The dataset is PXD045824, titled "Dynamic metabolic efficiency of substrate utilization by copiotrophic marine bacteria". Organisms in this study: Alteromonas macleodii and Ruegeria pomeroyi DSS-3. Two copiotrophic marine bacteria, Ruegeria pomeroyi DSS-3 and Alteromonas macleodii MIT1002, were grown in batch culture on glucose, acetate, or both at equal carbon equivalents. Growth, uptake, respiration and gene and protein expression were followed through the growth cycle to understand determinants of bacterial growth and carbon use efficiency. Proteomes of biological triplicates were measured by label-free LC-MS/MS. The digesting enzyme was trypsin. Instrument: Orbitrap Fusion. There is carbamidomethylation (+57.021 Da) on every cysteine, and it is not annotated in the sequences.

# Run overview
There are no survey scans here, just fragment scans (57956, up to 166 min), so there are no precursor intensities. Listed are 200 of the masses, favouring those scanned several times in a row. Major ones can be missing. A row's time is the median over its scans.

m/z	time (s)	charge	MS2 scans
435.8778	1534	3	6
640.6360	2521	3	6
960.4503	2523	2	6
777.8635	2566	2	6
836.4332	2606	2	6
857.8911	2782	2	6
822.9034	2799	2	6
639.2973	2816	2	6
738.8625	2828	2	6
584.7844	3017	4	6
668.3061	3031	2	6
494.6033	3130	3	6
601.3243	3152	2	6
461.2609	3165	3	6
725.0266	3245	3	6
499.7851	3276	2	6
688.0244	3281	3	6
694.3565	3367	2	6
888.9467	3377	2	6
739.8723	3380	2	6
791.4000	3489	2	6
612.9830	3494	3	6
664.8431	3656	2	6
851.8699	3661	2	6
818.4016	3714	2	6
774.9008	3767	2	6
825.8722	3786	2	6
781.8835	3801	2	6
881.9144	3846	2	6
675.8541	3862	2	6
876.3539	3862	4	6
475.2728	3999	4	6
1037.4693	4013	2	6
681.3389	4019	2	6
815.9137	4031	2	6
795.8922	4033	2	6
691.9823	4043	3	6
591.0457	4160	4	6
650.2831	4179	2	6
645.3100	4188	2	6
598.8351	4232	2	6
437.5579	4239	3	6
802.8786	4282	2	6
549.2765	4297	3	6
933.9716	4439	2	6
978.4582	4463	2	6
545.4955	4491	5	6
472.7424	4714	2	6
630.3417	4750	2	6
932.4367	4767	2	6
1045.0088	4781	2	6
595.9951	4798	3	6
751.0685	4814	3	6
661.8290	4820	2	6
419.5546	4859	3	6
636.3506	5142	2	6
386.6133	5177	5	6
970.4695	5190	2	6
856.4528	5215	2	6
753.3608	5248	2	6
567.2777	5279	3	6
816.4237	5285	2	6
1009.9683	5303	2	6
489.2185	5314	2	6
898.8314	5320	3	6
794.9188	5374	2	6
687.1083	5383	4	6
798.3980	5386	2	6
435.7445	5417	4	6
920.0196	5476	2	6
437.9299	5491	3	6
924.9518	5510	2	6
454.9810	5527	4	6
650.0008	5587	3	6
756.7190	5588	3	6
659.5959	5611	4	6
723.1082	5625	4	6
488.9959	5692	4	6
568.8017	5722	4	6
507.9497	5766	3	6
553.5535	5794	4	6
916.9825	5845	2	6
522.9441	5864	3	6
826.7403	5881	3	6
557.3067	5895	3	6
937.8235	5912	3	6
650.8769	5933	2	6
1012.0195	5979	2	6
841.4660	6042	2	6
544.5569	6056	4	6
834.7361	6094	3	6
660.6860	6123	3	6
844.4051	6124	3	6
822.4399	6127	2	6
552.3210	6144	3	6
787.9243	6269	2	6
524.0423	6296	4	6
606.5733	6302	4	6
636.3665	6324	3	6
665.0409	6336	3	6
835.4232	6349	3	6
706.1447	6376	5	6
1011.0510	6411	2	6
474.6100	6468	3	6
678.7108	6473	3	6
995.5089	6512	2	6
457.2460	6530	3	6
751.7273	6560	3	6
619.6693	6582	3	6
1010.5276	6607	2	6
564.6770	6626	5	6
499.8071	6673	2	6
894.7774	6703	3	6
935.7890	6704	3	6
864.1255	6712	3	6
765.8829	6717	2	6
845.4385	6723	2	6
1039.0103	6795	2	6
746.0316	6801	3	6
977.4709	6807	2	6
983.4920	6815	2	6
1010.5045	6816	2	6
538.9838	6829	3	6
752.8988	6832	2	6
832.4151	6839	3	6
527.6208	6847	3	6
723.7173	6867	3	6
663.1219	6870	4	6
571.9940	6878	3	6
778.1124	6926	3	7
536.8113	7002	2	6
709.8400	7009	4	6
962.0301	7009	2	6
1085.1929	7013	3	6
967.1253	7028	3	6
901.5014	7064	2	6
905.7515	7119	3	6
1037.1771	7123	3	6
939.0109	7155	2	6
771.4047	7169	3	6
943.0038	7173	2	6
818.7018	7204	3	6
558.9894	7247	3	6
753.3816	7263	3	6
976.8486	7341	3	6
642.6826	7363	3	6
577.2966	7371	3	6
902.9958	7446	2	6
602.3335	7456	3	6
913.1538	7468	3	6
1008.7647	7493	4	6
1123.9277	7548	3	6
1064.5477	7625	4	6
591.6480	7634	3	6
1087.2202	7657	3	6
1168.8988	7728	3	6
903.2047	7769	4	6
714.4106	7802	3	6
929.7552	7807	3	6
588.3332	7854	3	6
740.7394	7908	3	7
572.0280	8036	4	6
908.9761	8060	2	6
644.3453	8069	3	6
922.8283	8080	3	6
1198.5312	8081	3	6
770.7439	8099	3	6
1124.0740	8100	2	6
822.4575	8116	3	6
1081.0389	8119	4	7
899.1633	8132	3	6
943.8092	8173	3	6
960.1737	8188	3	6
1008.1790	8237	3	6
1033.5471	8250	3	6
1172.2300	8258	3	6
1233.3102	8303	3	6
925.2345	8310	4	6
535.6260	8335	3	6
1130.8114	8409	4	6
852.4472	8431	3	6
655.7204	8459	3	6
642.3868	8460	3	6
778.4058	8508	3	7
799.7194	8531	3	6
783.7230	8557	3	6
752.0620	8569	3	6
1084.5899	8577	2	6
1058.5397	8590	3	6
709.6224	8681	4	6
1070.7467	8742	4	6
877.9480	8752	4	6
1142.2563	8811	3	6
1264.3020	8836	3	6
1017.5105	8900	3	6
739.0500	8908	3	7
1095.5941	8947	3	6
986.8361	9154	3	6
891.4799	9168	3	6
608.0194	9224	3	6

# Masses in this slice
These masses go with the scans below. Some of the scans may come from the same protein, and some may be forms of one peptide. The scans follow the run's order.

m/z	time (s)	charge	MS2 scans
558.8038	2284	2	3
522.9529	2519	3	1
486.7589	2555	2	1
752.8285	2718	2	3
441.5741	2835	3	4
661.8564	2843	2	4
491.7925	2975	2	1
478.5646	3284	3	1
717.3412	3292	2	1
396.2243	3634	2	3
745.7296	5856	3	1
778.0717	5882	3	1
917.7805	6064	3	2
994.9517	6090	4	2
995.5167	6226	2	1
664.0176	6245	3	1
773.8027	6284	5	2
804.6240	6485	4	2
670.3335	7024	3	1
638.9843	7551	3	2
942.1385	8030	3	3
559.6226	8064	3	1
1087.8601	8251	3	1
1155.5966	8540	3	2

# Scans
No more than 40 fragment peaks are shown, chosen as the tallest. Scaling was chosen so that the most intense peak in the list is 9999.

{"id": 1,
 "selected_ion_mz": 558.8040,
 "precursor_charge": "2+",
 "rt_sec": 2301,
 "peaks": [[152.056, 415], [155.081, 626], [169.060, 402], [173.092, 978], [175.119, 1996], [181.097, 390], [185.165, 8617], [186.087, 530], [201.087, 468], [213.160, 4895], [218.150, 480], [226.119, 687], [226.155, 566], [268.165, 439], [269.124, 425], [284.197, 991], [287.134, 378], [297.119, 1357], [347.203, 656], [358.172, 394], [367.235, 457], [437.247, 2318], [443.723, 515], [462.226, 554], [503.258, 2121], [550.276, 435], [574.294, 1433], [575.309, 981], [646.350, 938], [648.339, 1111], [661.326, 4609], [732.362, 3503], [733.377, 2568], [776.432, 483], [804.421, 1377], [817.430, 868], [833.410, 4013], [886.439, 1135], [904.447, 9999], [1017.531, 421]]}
Sequences that fit:
1) VIATASAGAAER [99%]
Annotation: int(AT-H2O) (155.081); int(AT) (173.092); y1 (175.119); a2 (185.165); int(AE) (201.087); b2 (213.160); b3 (284.197); y2-NH3 (287.134); y3-NH3 (358.172); b4-H2O (367.235); y10-H2O 2+ (443.723); y5 (503.258); y6 (574.294); y7 (661.326); y8 (732.362); y9 (833.410); y10-H2O (886.439); y10 (904.447); y11 (1017.531)

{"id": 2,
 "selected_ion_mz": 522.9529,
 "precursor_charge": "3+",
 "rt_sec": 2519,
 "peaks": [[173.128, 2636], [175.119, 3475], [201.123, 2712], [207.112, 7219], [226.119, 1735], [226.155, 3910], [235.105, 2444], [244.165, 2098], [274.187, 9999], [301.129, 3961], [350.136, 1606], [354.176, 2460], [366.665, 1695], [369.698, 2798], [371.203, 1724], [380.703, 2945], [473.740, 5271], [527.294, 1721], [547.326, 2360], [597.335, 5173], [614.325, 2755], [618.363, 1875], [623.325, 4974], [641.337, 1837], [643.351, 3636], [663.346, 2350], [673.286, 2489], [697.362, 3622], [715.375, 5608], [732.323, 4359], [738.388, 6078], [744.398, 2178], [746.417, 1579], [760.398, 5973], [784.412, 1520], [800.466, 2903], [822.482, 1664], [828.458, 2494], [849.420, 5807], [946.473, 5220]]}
Sequences that fit:
1) SRQIETLPNGVSHK picked at isotope +1 [90%]
Annotation: y3-NH3 (354.176); y7 2+ (369.698); y3 (371.203); y5 (527.294); b5 (614.325); y6-H2O (623.325); y6 (641.337); b6-H2O (697.362); b6 (715.375); y7 (738.388); a7 (800.466); b7 (828.458)

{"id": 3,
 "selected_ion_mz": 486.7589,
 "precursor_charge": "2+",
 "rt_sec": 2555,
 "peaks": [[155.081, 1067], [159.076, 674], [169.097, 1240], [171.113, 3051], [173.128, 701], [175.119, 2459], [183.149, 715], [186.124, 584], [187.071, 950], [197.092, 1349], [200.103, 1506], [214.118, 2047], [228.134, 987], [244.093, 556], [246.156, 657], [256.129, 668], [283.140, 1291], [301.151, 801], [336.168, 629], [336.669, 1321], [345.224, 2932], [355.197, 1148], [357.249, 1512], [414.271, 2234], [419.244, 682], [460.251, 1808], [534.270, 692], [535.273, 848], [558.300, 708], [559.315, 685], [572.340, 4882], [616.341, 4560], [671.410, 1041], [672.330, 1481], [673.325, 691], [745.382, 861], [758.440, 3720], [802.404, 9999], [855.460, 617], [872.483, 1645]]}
Sequences that fit:
1) AVGEGVDVAR [99%]
Annotation: int(GE-CO) (159.076); b2 (171.113); y1 (175.119); int(GE) (187.071); b3 (228.134); int(GEG) (244.093); y2 (246.156); y3 (345.224); y4 (460.251); y5 (559.315); y6 (616.341); y7 (745.382); y8 (802.404)
Probably mixed in: VNSVSAGPIK (2+, m/z 486.28): b2 (214.118); b3 (301.151); y3 (357.249); y4 (414.271); y6 (572.340); y7 (671.410); y8 (758.440); y9 (872.483)

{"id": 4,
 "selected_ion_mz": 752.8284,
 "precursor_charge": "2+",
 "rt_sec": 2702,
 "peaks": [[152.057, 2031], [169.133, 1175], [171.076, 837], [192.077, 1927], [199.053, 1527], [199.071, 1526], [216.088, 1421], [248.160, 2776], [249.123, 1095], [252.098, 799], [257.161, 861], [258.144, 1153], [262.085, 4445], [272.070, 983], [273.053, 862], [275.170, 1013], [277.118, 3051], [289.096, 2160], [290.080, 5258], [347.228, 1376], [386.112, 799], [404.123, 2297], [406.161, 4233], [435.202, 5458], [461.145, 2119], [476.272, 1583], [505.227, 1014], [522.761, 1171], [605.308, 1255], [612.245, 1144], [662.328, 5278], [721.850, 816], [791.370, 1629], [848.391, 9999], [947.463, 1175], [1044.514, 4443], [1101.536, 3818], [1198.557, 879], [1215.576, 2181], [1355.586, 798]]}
Sequences that fit:
1) CENGPVGEGGICQK [99%]
Annotation: y2-H2O (257.161); y2-NH3 (258.144); a2 (262.085); b2-H2O (272.070); y2 (275.170); int(CQ) (289.096); b2 (290.080); b3-H2O (386.112); b3 (404.123); y3 (435.202); b4 (461.145); y10 2+ (522.761); y5 (605.308); y6 (662.328); y7 (791.370); y8 (848.391); y9 (947.463); y10 (1044.514); y11 (1101.536); y12-NH3 (1198.557); y12 (1215.576)

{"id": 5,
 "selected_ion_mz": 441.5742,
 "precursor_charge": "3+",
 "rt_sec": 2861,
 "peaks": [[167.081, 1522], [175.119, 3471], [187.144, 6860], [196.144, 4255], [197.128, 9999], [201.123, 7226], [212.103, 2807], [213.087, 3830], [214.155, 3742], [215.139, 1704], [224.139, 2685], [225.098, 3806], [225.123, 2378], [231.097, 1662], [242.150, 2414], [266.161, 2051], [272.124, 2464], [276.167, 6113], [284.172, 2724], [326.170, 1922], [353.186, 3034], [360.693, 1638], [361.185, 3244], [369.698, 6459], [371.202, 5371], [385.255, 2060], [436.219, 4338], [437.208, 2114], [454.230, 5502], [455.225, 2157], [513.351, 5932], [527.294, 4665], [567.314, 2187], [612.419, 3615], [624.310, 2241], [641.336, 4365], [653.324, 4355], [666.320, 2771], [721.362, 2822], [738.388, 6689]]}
Sequences that fit:
1) QIETLPNGVSHK [99%]
Annotation: int(TL-CO) (187.144); int(TL-H2O) (197.128); int(PN) (212.103); int(ET-H2O) (213.087); a2 (214.155); int(TL) (215.139); b2-H2O (224.139); int(SH) (225.098); b2-NH3 (225.123); int(ET) (231.097); b2 (242.150); y2-H2O (266.161); y2 (284.172); y7-H2O 2+ (360.693); y7-NH3 2+ (361.185); y7 2+ (369.698); y3 (371.202); b4-H2O (454.230); int(PNGVS) (455.225); y5 (527.294); b5-H2O (567.314); y6-NH3 (624.310); y6 (641.336); y7-NH3 (721.362); y7 (738.388)

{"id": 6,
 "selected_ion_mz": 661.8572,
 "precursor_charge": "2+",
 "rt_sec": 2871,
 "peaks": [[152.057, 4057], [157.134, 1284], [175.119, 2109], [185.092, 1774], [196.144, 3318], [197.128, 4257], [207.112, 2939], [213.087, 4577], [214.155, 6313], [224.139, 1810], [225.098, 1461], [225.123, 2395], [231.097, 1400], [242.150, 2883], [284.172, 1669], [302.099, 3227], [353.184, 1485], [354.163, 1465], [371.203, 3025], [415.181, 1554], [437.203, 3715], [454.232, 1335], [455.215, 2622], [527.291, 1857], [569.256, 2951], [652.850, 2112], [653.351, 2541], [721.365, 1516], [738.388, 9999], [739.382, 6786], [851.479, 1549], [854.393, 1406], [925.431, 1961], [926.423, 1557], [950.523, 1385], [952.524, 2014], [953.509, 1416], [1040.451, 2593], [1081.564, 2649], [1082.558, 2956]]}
Same neutral mass as scan 5, at another charge and at about the same time. The peaks in common include scan 5's b2, y2, y3, y5 and y7.
Sequences that fit:
1) QIETLPNGVSHK [99%]
Annotation: int(ET-H2O) (213.087); a2 (214.155); b2-H2O (224.139); int(SH) (225.098); b2-NH3 (225.123); int(ET) (231.097); b2 (242.150); y2 (284.172); b3-H2O (353.184); b3-NH3 (354.163); y3 (371.203); b4-H2O (454.232); b4-NH3 (455.215); y5 (527.291); p-H2O 2+ (652.850); p-NH3 2+ (653.351); y7-NH3 (721.365); y7 (738.388); y8 (851.479); y10 (1081.564); y10 isotope (1082.558)

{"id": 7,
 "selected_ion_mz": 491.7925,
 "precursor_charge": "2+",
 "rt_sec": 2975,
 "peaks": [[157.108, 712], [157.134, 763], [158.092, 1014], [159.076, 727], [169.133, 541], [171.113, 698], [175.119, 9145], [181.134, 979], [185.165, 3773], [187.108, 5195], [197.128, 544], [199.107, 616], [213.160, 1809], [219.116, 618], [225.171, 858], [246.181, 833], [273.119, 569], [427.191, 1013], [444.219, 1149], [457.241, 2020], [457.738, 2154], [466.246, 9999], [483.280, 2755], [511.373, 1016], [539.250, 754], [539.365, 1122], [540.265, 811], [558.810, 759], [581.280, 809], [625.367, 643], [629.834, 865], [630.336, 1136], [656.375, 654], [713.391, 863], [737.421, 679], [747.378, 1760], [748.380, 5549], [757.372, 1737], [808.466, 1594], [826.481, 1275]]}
Sequences that fit:
1) RLIGVPGDR [99%]
Annotation: y1-H2O (157.108); y1-NH3 (158.092); y1 (175.119); y2-NH3 (273.119); y4-NH3 (427.191); y4 (444.219); p-NH3 2+ (483.280); a5 (511.373); b5 (539.365); y7 (713.391); b8 (808.466); y8 (826.481)

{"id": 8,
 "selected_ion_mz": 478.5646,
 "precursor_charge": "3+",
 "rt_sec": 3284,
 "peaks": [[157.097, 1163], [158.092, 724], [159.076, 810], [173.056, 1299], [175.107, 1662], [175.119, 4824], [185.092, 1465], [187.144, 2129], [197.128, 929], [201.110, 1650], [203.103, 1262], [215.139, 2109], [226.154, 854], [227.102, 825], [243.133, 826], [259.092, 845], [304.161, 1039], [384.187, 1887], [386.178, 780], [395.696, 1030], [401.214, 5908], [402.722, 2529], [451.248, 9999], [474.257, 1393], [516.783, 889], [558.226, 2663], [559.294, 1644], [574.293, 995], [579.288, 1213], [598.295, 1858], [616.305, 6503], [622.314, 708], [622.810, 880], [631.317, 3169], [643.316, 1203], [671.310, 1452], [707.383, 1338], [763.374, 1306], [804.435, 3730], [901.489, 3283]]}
Sequences that fit:
1) GDNDRLFGGTPER [99%]
Annotation: y1-NH3 (158.092); int(GT) (159.076); b2 (173.056); y1 (175.119); y3 2+ (201.110); int(PE) (227.102); y2 (304.161); y3-NH3 (384.187); int(NDR) (386.178); y3 (401.214); y9 2+ (516.783); b5 (558.226); y10 2+ (574.293); y6-H2O (598.295); y6 (616.305); y11-H2O 2+ (622.314); y11-NH3 2+ (622.810); y11 2+ (631.317); a6 (643.316); b6 (671.310); y7 (763.374)
Probably mixed in: TTLTDPPKEQFR (3+, m/z 478.25): b2 (203.103); y4 (579.288); y5 (707.383); y6 (804.435); y7 (901.489)

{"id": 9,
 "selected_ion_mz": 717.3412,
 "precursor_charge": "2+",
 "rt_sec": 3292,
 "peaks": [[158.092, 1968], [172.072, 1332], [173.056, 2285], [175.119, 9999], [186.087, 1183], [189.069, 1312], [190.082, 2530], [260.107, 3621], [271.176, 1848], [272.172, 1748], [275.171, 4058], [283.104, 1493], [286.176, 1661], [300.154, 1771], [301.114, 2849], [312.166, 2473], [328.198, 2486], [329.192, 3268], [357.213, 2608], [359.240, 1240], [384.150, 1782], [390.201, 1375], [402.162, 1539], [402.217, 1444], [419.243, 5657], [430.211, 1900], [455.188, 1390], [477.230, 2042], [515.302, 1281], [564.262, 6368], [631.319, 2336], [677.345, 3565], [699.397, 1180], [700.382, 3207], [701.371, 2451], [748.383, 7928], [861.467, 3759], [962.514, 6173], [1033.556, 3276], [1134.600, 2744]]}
Same neutral mass as scan 8, at another charge and at about the same time. The peaks in common include scan 8's b2, y1 and y11 2+.
Sequences that fit:
1) GDNDRLFGGTPER [60%]
Annotation: y1-NH3 (158.092); b2 (173.056); y1 (175.119); y8-NH3 2+ (430.211); y11 2+ (631.319)
Probably mixed in: DGQTATIAISSDGAK (2+, m/z 717.86): y3 (275.171); b3 (301.114); y4 (390.201); b4 (402.162); y5 (477.230); y6 (564.262); y7 (677.345); y8 (748.383); y9 (861.467); y10 (962.514); y11 (1033.556); y12 (1134.600)

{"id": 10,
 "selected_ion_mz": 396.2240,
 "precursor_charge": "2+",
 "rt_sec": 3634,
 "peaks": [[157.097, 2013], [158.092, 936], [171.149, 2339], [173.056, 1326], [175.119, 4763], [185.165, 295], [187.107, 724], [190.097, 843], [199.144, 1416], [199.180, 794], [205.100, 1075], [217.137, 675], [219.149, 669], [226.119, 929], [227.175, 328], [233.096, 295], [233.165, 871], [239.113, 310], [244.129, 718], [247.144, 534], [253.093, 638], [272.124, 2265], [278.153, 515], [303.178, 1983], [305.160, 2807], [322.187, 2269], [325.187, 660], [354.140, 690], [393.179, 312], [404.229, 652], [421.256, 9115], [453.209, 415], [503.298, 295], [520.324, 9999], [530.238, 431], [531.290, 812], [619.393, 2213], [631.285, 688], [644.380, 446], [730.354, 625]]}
Sequences that fit:
1) GDVVVFR [99%]
Annotation: y1-NH3 (158.092); int(VV-CO) (171.149); b2 (173.056); y1 (175.119); int(VV) (199.144); int(VF-CO) (219.149); a3 (244.129); int(VF) (247.144); b3 (272.124); y2-NH3 (305.160); y2 (322.187); y3-NH3 (404.229); y3 (421.256); y4-NH3 (503.298); y4 (520.324); y5 (619.393)

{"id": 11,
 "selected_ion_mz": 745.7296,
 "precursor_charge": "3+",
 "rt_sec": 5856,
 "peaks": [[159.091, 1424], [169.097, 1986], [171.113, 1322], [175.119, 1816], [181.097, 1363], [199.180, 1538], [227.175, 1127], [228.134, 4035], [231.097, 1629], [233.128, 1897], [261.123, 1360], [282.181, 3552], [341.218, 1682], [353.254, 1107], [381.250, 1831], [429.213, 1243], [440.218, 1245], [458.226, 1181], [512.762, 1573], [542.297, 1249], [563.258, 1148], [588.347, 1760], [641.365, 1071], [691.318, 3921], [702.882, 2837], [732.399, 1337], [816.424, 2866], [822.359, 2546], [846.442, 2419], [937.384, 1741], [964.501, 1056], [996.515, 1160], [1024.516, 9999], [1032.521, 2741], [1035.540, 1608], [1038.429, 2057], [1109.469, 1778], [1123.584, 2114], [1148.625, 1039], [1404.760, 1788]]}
Sequences that fit:
1) AGVTELPYPAIVPHSDGSGVIR [90%]
Annotation: y1 (175.119); b3 (228.134); int(PAI) (282.181); int(PAIV) (381.250); int(PYPA) (429.213); b5-H2O (440.218); b5 (458.226); y10 2+ (512.762); int(PYPAI) (542.297); y6 (588.347); int(PYPAIV) (641.365); y14 2+ (702.882); y10 (1024.516); y11 (1123.584); y14 (1404.760)
Probably mixed in: IPSAVGYQPTLATDMGAMQER (3+, m/z 746.03): y4 (563.258); y6 (691.318); b8 (816.424); y7 (822.359); y8 (937.384); y9 (1038.429); y10 (1109.469)

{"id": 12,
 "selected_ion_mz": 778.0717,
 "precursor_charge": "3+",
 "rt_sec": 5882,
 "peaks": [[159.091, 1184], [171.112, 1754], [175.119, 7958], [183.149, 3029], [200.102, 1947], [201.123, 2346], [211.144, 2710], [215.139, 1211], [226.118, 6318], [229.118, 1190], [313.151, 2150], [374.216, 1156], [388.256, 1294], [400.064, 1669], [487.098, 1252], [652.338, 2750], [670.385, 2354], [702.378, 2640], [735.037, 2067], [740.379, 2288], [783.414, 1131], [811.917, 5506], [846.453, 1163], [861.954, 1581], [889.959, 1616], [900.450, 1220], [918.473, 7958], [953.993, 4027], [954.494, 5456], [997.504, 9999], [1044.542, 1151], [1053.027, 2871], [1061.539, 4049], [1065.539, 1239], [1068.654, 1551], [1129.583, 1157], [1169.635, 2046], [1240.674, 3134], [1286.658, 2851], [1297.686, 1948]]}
Sequences that fit:
1) LPQSAGGVGYVPYENLIGRADR [90%]
Annotation: int(IG) (171.112); y1 (175.119); a2 (183.149); b2 (211.144); int(PQ) (226.118); int(PQS) (313.151); y11 2+ (652.338); y21 3+ (740.379); y13 2+ (783.414); y14 2+ (811.917); y16 2+ (889.959); y17 2+ (918.473); y18 2+ (953.993); y18 2+ isotope (954.494); y19 2+ (997.504); y20-NH3 2+ (1053.027); y20 2+ (1061.539); y11-NH3 (1286.658)

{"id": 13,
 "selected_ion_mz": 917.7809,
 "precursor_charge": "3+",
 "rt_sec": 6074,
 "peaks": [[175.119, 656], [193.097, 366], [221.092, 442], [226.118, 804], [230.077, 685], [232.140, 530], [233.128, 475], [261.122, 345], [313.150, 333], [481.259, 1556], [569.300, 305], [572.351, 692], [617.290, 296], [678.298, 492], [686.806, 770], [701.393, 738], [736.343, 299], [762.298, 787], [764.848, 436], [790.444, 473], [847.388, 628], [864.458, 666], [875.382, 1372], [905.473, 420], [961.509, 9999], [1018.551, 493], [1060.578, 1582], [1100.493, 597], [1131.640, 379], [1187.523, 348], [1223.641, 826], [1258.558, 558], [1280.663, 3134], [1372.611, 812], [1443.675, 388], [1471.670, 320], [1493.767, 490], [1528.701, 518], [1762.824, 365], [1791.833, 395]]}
Sequences that fit:
1) DNSSDSRLPQSAGGVGYVPYENLIGR [99%]
Annotation: y1 (175.119); int(GY-CO) (193.097); int(GY) (221.092); int(PQ) (226.118); b2 (230.077); y2 (232.140); int(PY-CO) (233.128); int(PY) (261.122); int(PQS) (313.150); y8 2+ (481.259); y5 (572.351); int(PYENL) (617.290); b14-NH3 2+ (678.298); b14 2+ (686.806); y6 (701.393); b15 2+ (736.343); b7 (762.298); b16 2+ (764.848); a8 (847.388); y7 (864.458); b8 (875.382); y8 (961.509); y9 (1060.578); b10 (1100.493); b11 (1187.523); y10 (1223.641); b12 (1258.558); y11 (1280.663); b14 (1372.611); a15 (1443.675); b15 (1471.670); y14 (1493.767); b16 (1528.701)

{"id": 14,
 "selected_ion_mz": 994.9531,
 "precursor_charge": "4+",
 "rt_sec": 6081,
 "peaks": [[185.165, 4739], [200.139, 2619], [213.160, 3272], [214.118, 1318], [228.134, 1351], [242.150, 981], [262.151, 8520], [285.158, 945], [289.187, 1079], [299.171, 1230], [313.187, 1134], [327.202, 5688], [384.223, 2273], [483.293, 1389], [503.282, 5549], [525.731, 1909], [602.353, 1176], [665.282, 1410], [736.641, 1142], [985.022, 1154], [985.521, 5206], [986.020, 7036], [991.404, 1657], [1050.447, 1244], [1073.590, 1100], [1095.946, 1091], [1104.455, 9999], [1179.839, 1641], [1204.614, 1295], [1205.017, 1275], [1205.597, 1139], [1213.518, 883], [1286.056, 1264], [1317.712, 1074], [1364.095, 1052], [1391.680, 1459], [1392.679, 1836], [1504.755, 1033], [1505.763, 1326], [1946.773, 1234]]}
Sequences that fit:
1) IVNIGNQASDHTGVYTVPEGNYFFMGDNRDNSSDSR [90%]
Annotation: a2 (185.165); int(NI-CO) (200.139); b2 (213.160); int(VN) (214.118); int(NI) (228.134); y2 (262.151); int(NIG) (285.158); b3 (327.202); int(VNIG) (384.223); y9 2+ (525.731); y6 (665.282); y19 3+ (736.641); y17 2+ (991.404); y9 (1050.447); y19-NH3 2+ (1095.946); y19 2+ (1104.455); y32 3+ (1179.839); y22 2+ (1286.056); y24 2+ (1364.095)

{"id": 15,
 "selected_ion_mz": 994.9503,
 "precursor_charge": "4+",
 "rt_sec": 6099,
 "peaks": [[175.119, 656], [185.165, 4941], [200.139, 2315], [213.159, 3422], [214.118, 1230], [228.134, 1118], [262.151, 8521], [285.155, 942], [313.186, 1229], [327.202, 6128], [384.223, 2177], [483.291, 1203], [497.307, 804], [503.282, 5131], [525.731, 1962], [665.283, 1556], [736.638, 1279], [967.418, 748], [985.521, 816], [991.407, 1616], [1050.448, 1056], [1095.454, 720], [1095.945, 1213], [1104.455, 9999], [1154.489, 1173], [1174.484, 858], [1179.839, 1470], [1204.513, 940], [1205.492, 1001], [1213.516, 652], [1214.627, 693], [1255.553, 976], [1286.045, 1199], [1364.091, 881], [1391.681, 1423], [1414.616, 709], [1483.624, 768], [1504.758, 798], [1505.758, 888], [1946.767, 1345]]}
The same precursor as scan 14 and at about the same time. Shared peaks include scan 14's y9, y9 2+, y17 2+, y19 2+, y19 3+, y22 2+, y24 2+ and y32 3+.
Sequences that fit:
1) IVNIGNQASDHTGVYTVPEGNYFFMGDNRDNSSDSR [90%]
Annotation: y1 (175.119); a2 (185.165); int(NI-CO) (200.139); b2 (213.159); int(VN) (214.118); int(NI) (228.134); y2 (262.151); int(NIG) (285.155); b3 (327.202); int(VNIG) (384.223); b5 (497.307); y9 2+ (525.731); y6 (665.283); y19 3+ (736.638); y17 2+ (991.407); y9 (1050.448); y19-H2O 2+ (1095.454); y19-NH3 2+ (1095.945); y19 2+ (1104.455); y32 3+ (1179.839); y21 2+ (1204.513); y34 3+ (1255.553); y22 2+ (1286.045); y24 2+ (1364.091); y25 2+ (1414.616)

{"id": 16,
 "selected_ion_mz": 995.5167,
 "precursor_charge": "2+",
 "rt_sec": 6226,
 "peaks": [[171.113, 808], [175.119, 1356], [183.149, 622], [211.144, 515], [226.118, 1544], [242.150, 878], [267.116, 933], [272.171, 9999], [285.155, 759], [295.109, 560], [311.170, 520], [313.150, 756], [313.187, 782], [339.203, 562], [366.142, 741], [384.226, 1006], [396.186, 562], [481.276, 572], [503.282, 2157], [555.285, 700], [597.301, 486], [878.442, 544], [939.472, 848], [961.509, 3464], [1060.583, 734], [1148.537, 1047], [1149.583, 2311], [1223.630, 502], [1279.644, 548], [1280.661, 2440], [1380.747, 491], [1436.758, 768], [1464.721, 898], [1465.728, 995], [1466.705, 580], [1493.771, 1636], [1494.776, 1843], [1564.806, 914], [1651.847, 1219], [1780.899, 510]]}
Relative to scan 13, the neutral mass is about 761.30 Da lighter. Shared peaks include that scan's y1, y8, y9, y10, y11 and y14.
Sequences that fit:
1) LPQSAGGVGYVPYENLIGR [90%]
Annotation: y1 (175.119); a2 (183.149); b2 (211.144); int(AGGV) (285.155); int(PQS) (313.150); b3 (339.203); y8 (961.509); y9 (1060.583); y10 (1223.630); y11 (1280.661); y13 (1436.758); y14 (1493.771); y14 isotope (1494.776); y15 (1564.806); y16 (1651.847)
Probably mixed in: AVAAAVLGDGNAVEFVPTTGK (2+, m/z 994.03): b2 (171.113); b3 (242.150); b4 (313.187); b5 (384.226); y5 (503.282)

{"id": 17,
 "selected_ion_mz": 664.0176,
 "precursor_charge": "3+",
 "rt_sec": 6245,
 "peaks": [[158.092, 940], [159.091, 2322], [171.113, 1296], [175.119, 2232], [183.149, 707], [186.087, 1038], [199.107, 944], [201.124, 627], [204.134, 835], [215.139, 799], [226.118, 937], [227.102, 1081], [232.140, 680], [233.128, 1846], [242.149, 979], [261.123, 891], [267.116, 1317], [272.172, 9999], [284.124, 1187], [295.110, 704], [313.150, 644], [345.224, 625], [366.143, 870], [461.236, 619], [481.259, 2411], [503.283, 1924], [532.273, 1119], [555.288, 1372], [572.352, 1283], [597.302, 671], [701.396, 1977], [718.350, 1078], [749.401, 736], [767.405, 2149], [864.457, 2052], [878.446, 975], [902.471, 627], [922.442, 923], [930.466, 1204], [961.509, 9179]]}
Relative to scan 13, this peptide measures about 761.29 Da lighter. The peaks in common include that scan's y1, y2, y5, y6, y7, y8 and y8 2+. Moved by the same mass: scan 13's b16 to 767.405 (b9 here).
Sequences that fit:
1) LPQSAGGVGYVPYENLIGR [99%]
Annotation: y1-NH3 (158.092); int(IG) (171.113); y1 (175.119); a2 (183.149); int(AGG) (186.087); int(PQ) (226.118); y2 (232.140); int(PY-CO) (233.128); int(PY) (261.123); int(PQS) (313.150); y3 (345.224); y8 2+ (481.259); y5 (572.352); y6 (701.396); b9-H2O (749.401); b9 (767.405); y7 (864.457); a10 (902.471); b10 (930.466); y8 (961.509)

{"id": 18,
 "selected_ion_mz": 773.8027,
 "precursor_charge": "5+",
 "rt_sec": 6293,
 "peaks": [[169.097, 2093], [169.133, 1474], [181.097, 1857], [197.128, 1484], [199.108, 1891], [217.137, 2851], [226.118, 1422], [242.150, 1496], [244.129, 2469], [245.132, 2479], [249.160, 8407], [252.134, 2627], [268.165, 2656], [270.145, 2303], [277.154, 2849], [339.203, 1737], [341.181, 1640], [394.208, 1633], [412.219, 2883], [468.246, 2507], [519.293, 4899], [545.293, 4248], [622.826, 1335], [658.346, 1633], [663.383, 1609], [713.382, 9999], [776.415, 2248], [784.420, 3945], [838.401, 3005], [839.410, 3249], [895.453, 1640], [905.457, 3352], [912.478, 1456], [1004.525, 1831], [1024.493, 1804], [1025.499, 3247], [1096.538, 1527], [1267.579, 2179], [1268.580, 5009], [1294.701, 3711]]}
Sequences that fit: no reliable match

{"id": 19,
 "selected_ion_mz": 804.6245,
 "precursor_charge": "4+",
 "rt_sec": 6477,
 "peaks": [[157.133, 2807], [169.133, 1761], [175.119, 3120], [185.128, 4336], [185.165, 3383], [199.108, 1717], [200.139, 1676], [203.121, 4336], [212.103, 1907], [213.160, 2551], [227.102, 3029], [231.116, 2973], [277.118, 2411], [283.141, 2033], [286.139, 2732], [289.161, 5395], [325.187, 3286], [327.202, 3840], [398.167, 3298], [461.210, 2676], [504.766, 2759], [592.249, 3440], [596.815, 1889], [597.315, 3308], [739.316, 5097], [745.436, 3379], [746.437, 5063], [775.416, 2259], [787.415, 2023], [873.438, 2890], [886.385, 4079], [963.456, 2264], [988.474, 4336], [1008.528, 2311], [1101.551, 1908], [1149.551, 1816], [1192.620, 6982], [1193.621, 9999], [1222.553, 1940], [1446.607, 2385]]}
Compared with scan 15, this peptide measures about 761.30 Da lighter. Shared peaks include that scan's b2, b3 and y1.
Sequences that fit:
1) IVNIGNQASDHTGVYTVPEGNYFFMGDNR [90%]
Annotation: y1 (175.119); a2 (185.165); b2 (213.160); y2 (289.161); b3 (327.202); int(PEGN) (398.167); y4 (461.210); y5 (592.249); y6 (739.316); y7 (886.385); y12 (1446.607)

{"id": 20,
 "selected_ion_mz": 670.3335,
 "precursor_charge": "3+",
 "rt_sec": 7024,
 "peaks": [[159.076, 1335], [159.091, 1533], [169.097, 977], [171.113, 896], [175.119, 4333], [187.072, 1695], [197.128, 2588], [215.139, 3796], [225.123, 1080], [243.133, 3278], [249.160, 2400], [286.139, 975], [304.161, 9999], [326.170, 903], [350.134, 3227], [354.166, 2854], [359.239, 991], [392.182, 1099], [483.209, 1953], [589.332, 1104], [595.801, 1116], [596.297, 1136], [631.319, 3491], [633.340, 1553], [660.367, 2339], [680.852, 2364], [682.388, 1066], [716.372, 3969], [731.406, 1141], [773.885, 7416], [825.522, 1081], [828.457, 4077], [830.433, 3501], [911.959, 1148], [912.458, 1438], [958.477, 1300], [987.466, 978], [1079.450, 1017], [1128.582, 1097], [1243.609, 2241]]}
Sequences that fit:
1) ADYLDAVASVGCVLRDER [90%]
Annotation: a2 (159.076); int(AV) (171.113); y1 (175.119); b2 (187.072); int(DAV) (286.139); y2 (304.161); b3 (350.134); int(DYL) (392.182); y10 2+ (595.801); y10 2+ isotope (596.297); y11 2+ (631.319); y12 2+ (680.852); y13 2+ (716.372); y14 2+ (773.885); y15 2+ (830.433); y16 2+ (911.959); y16 2+ isotope (912.458); y11-H2O (1243.609)

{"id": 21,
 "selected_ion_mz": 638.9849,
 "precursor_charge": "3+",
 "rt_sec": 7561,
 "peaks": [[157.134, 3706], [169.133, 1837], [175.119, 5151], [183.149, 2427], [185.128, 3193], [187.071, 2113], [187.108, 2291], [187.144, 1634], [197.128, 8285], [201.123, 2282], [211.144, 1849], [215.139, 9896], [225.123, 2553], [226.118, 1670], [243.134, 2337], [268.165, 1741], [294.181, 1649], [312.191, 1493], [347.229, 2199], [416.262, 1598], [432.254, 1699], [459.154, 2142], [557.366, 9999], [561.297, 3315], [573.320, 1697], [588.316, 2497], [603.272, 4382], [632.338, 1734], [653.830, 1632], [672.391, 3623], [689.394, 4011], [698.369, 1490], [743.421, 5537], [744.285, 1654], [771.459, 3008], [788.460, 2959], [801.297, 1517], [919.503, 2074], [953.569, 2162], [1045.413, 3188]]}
Sequences that fit: no peptide assigned

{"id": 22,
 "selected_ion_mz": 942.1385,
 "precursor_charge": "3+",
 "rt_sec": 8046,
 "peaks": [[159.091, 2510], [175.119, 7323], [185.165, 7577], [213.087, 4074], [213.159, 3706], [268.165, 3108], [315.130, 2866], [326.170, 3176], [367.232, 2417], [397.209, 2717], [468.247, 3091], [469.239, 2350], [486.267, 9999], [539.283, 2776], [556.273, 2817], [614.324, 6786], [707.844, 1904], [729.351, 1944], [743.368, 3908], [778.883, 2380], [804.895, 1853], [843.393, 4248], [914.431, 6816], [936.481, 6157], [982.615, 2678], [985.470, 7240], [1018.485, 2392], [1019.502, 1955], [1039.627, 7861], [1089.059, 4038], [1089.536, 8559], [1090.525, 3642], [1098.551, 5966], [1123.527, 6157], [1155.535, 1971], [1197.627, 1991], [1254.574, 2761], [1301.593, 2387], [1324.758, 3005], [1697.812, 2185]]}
Sequences that fit:
1) AAGADAVLDYAAPDLAAAVLAANDGAPVDR [90%]
Annotation: y1 (175.119); int(VL-CO) (185.165); int(PD) (213.087); int(VL) (213.159); int(APV) (268.165); int(AGAD) (315.130); int(PDL) (326.170); int(APDL) (397.209); int(PDLAA) (468.247); y4-NH3 (469.239); y4 (486.267); int(PDLAAA) (539.283); b7 (556.273); y6 (614.324); y7 (729.351); y8 (843.393); y9 (914.431); y10 (985.470); b11 (1018.485); y11 (1098.551); y12 (1197.627); b14 (1301.593)

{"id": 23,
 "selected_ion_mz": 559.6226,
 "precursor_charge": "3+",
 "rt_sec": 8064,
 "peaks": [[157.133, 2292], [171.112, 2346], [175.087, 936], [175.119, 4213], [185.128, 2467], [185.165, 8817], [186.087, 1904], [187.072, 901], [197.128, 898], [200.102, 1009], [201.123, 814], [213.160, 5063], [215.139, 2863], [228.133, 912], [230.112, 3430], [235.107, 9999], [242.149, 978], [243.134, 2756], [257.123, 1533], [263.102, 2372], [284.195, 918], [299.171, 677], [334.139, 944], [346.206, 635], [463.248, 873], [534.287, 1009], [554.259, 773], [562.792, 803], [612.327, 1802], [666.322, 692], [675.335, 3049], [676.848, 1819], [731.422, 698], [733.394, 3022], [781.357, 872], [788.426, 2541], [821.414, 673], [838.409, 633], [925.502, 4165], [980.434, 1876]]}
Sequences that fit: no peptide assigned

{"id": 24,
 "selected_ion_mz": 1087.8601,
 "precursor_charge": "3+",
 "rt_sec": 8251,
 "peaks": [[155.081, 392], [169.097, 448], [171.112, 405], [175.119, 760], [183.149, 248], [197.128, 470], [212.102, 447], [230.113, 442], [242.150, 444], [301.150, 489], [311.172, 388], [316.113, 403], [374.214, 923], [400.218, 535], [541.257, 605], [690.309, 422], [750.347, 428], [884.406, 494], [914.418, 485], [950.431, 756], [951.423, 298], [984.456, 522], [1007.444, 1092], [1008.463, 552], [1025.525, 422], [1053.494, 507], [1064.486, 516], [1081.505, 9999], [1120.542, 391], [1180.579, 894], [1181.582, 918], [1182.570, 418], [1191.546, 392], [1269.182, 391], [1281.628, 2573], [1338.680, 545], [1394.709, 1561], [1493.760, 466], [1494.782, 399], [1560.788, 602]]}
Sequences that fit: unknown
A peptide near this m/z would explain some peaks: MKETAESYLGEEVTQAVITVPAYFNDAQR (3+, m/z 1087.52): y1 (175.119); y3 (374.214); b6 (690.309); y8 (984.456); b9 (1053.494); y9 (1081.505); y10 (1180.579); y11 (1281.628); y12 (1394.709)

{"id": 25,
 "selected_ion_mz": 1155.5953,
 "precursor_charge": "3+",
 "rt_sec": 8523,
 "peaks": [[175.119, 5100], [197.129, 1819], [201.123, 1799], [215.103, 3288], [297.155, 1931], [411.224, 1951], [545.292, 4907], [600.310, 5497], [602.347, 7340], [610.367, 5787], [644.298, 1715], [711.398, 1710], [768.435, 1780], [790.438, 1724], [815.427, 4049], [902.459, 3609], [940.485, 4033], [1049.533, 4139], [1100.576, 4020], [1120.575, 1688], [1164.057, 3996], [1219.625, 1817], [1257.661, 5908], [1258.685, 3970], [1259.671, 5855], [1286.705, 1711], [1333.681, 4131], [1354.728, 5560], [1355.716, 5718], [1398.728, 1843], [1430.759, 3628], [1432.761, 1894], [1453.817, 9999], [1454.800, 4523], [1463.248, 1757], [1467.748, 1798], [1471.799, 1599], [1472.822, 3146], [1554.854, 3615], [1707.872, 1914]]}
Sequences that fit:
1) DVLTLEEFPAPRPGPGEVLVDLAFSGVNPSDVK [60%]
Annotation: b2 (215.103); b4-H2O (411.224); y5 (545.292); y8 (815.427); y9 (902.459); y10 (1049.533); y11 (1120.575); y25 2+ (1259.671)

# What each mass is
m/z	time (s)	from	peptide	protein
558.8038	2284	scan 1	VIATASAGAAER	Oxidoreductase, zinc-binding dehydrogenase family (Q5LVS9)
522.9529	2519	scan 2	SRQIETLPNGVSHK picked at isotope +1	lepB
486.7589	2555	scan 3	AVGEGVDVAR	Oxidoreductase, zinc-binding dehydrogenase family (Q5LVS9)
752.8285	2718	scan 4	CENGPVGEGGICQK	lepB
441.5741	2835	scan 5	QIETLPNGVSHK	lepB
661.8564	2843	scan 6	QIETLPNGVSHK	lepB
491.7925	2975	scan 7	RLIGVPGDR	lepB
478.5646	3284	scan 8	GDNDRLFGGTPER	lepB
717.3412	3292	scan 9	GDNDRLFGGTPER (uncertain)	lepB, if the peptide is right
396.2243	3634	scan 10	GDVVVFR	lepB
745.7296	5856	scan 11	AGVTELPYPAIVPHSDGSGVIR	Oxidoreductase, zinc-binding dehydrogenase family (Q5LVS9)
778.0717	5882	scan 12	LPQSAGGVGYVPYENLIGRADR	lepB
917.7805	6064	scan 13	DNSSDSRLPQSAGGVGYVPYENLIGR	lepB
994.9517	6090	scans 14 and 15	IVNIGNQASDHTGVYTVPEGNYFFMGDNRDNSSDSR	lepB
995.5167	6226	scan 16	LPQSAGGVGYVPYENLIGR	lepB
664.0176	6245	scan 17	LPQSAGGVGYVPYENLIGR	lepB
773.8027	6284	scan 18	no label	-
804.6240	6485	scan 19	IVNIGNQASDHTGVYTVPEGNYFFMGDNR	lepB
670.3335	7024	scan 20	ADYLDAVASVGCVLRDER	Lipoprotein, putative (Q5LPR8)
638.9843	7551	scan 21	no label	-
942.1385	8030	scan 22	AAGADAVLDYAAPDLAAAVLAANDGAPVDR	Oxidoreductase, zinc-binding dehydrogenase family (Q5LVS9)
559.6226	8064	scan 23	no label	-
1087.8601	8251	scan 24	no label	-
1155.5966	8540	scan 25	DVLTLEEFPAPRPGPGEVLVDLAFSGVNPSDVK (uncertain)	Oxidoreductase, zinc-binding dehydrogenase family (Q5LVS9), if the peptide is right

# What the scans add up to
- Scans 1, 3, 11 and 22: 4 peptides of Oxidoreductase, zinc-binding dehydrogenase family (SPO0616, Q5LVS9). These scans cover residues 53-84, 175-186 and 189-218 of its 330 residues. Scan 25 may belong here too.
- Scans 2, 4, 5, 6, 7, 8, 10, 12, 13, 14, 15, 16, 17 and 19: 11 peptides of Signal peptidase I (lepB, Q5LNK4). These scans cover residues 91-110, 121-129 and 168-253 of its 279 residues. Scan 9 may belong here too.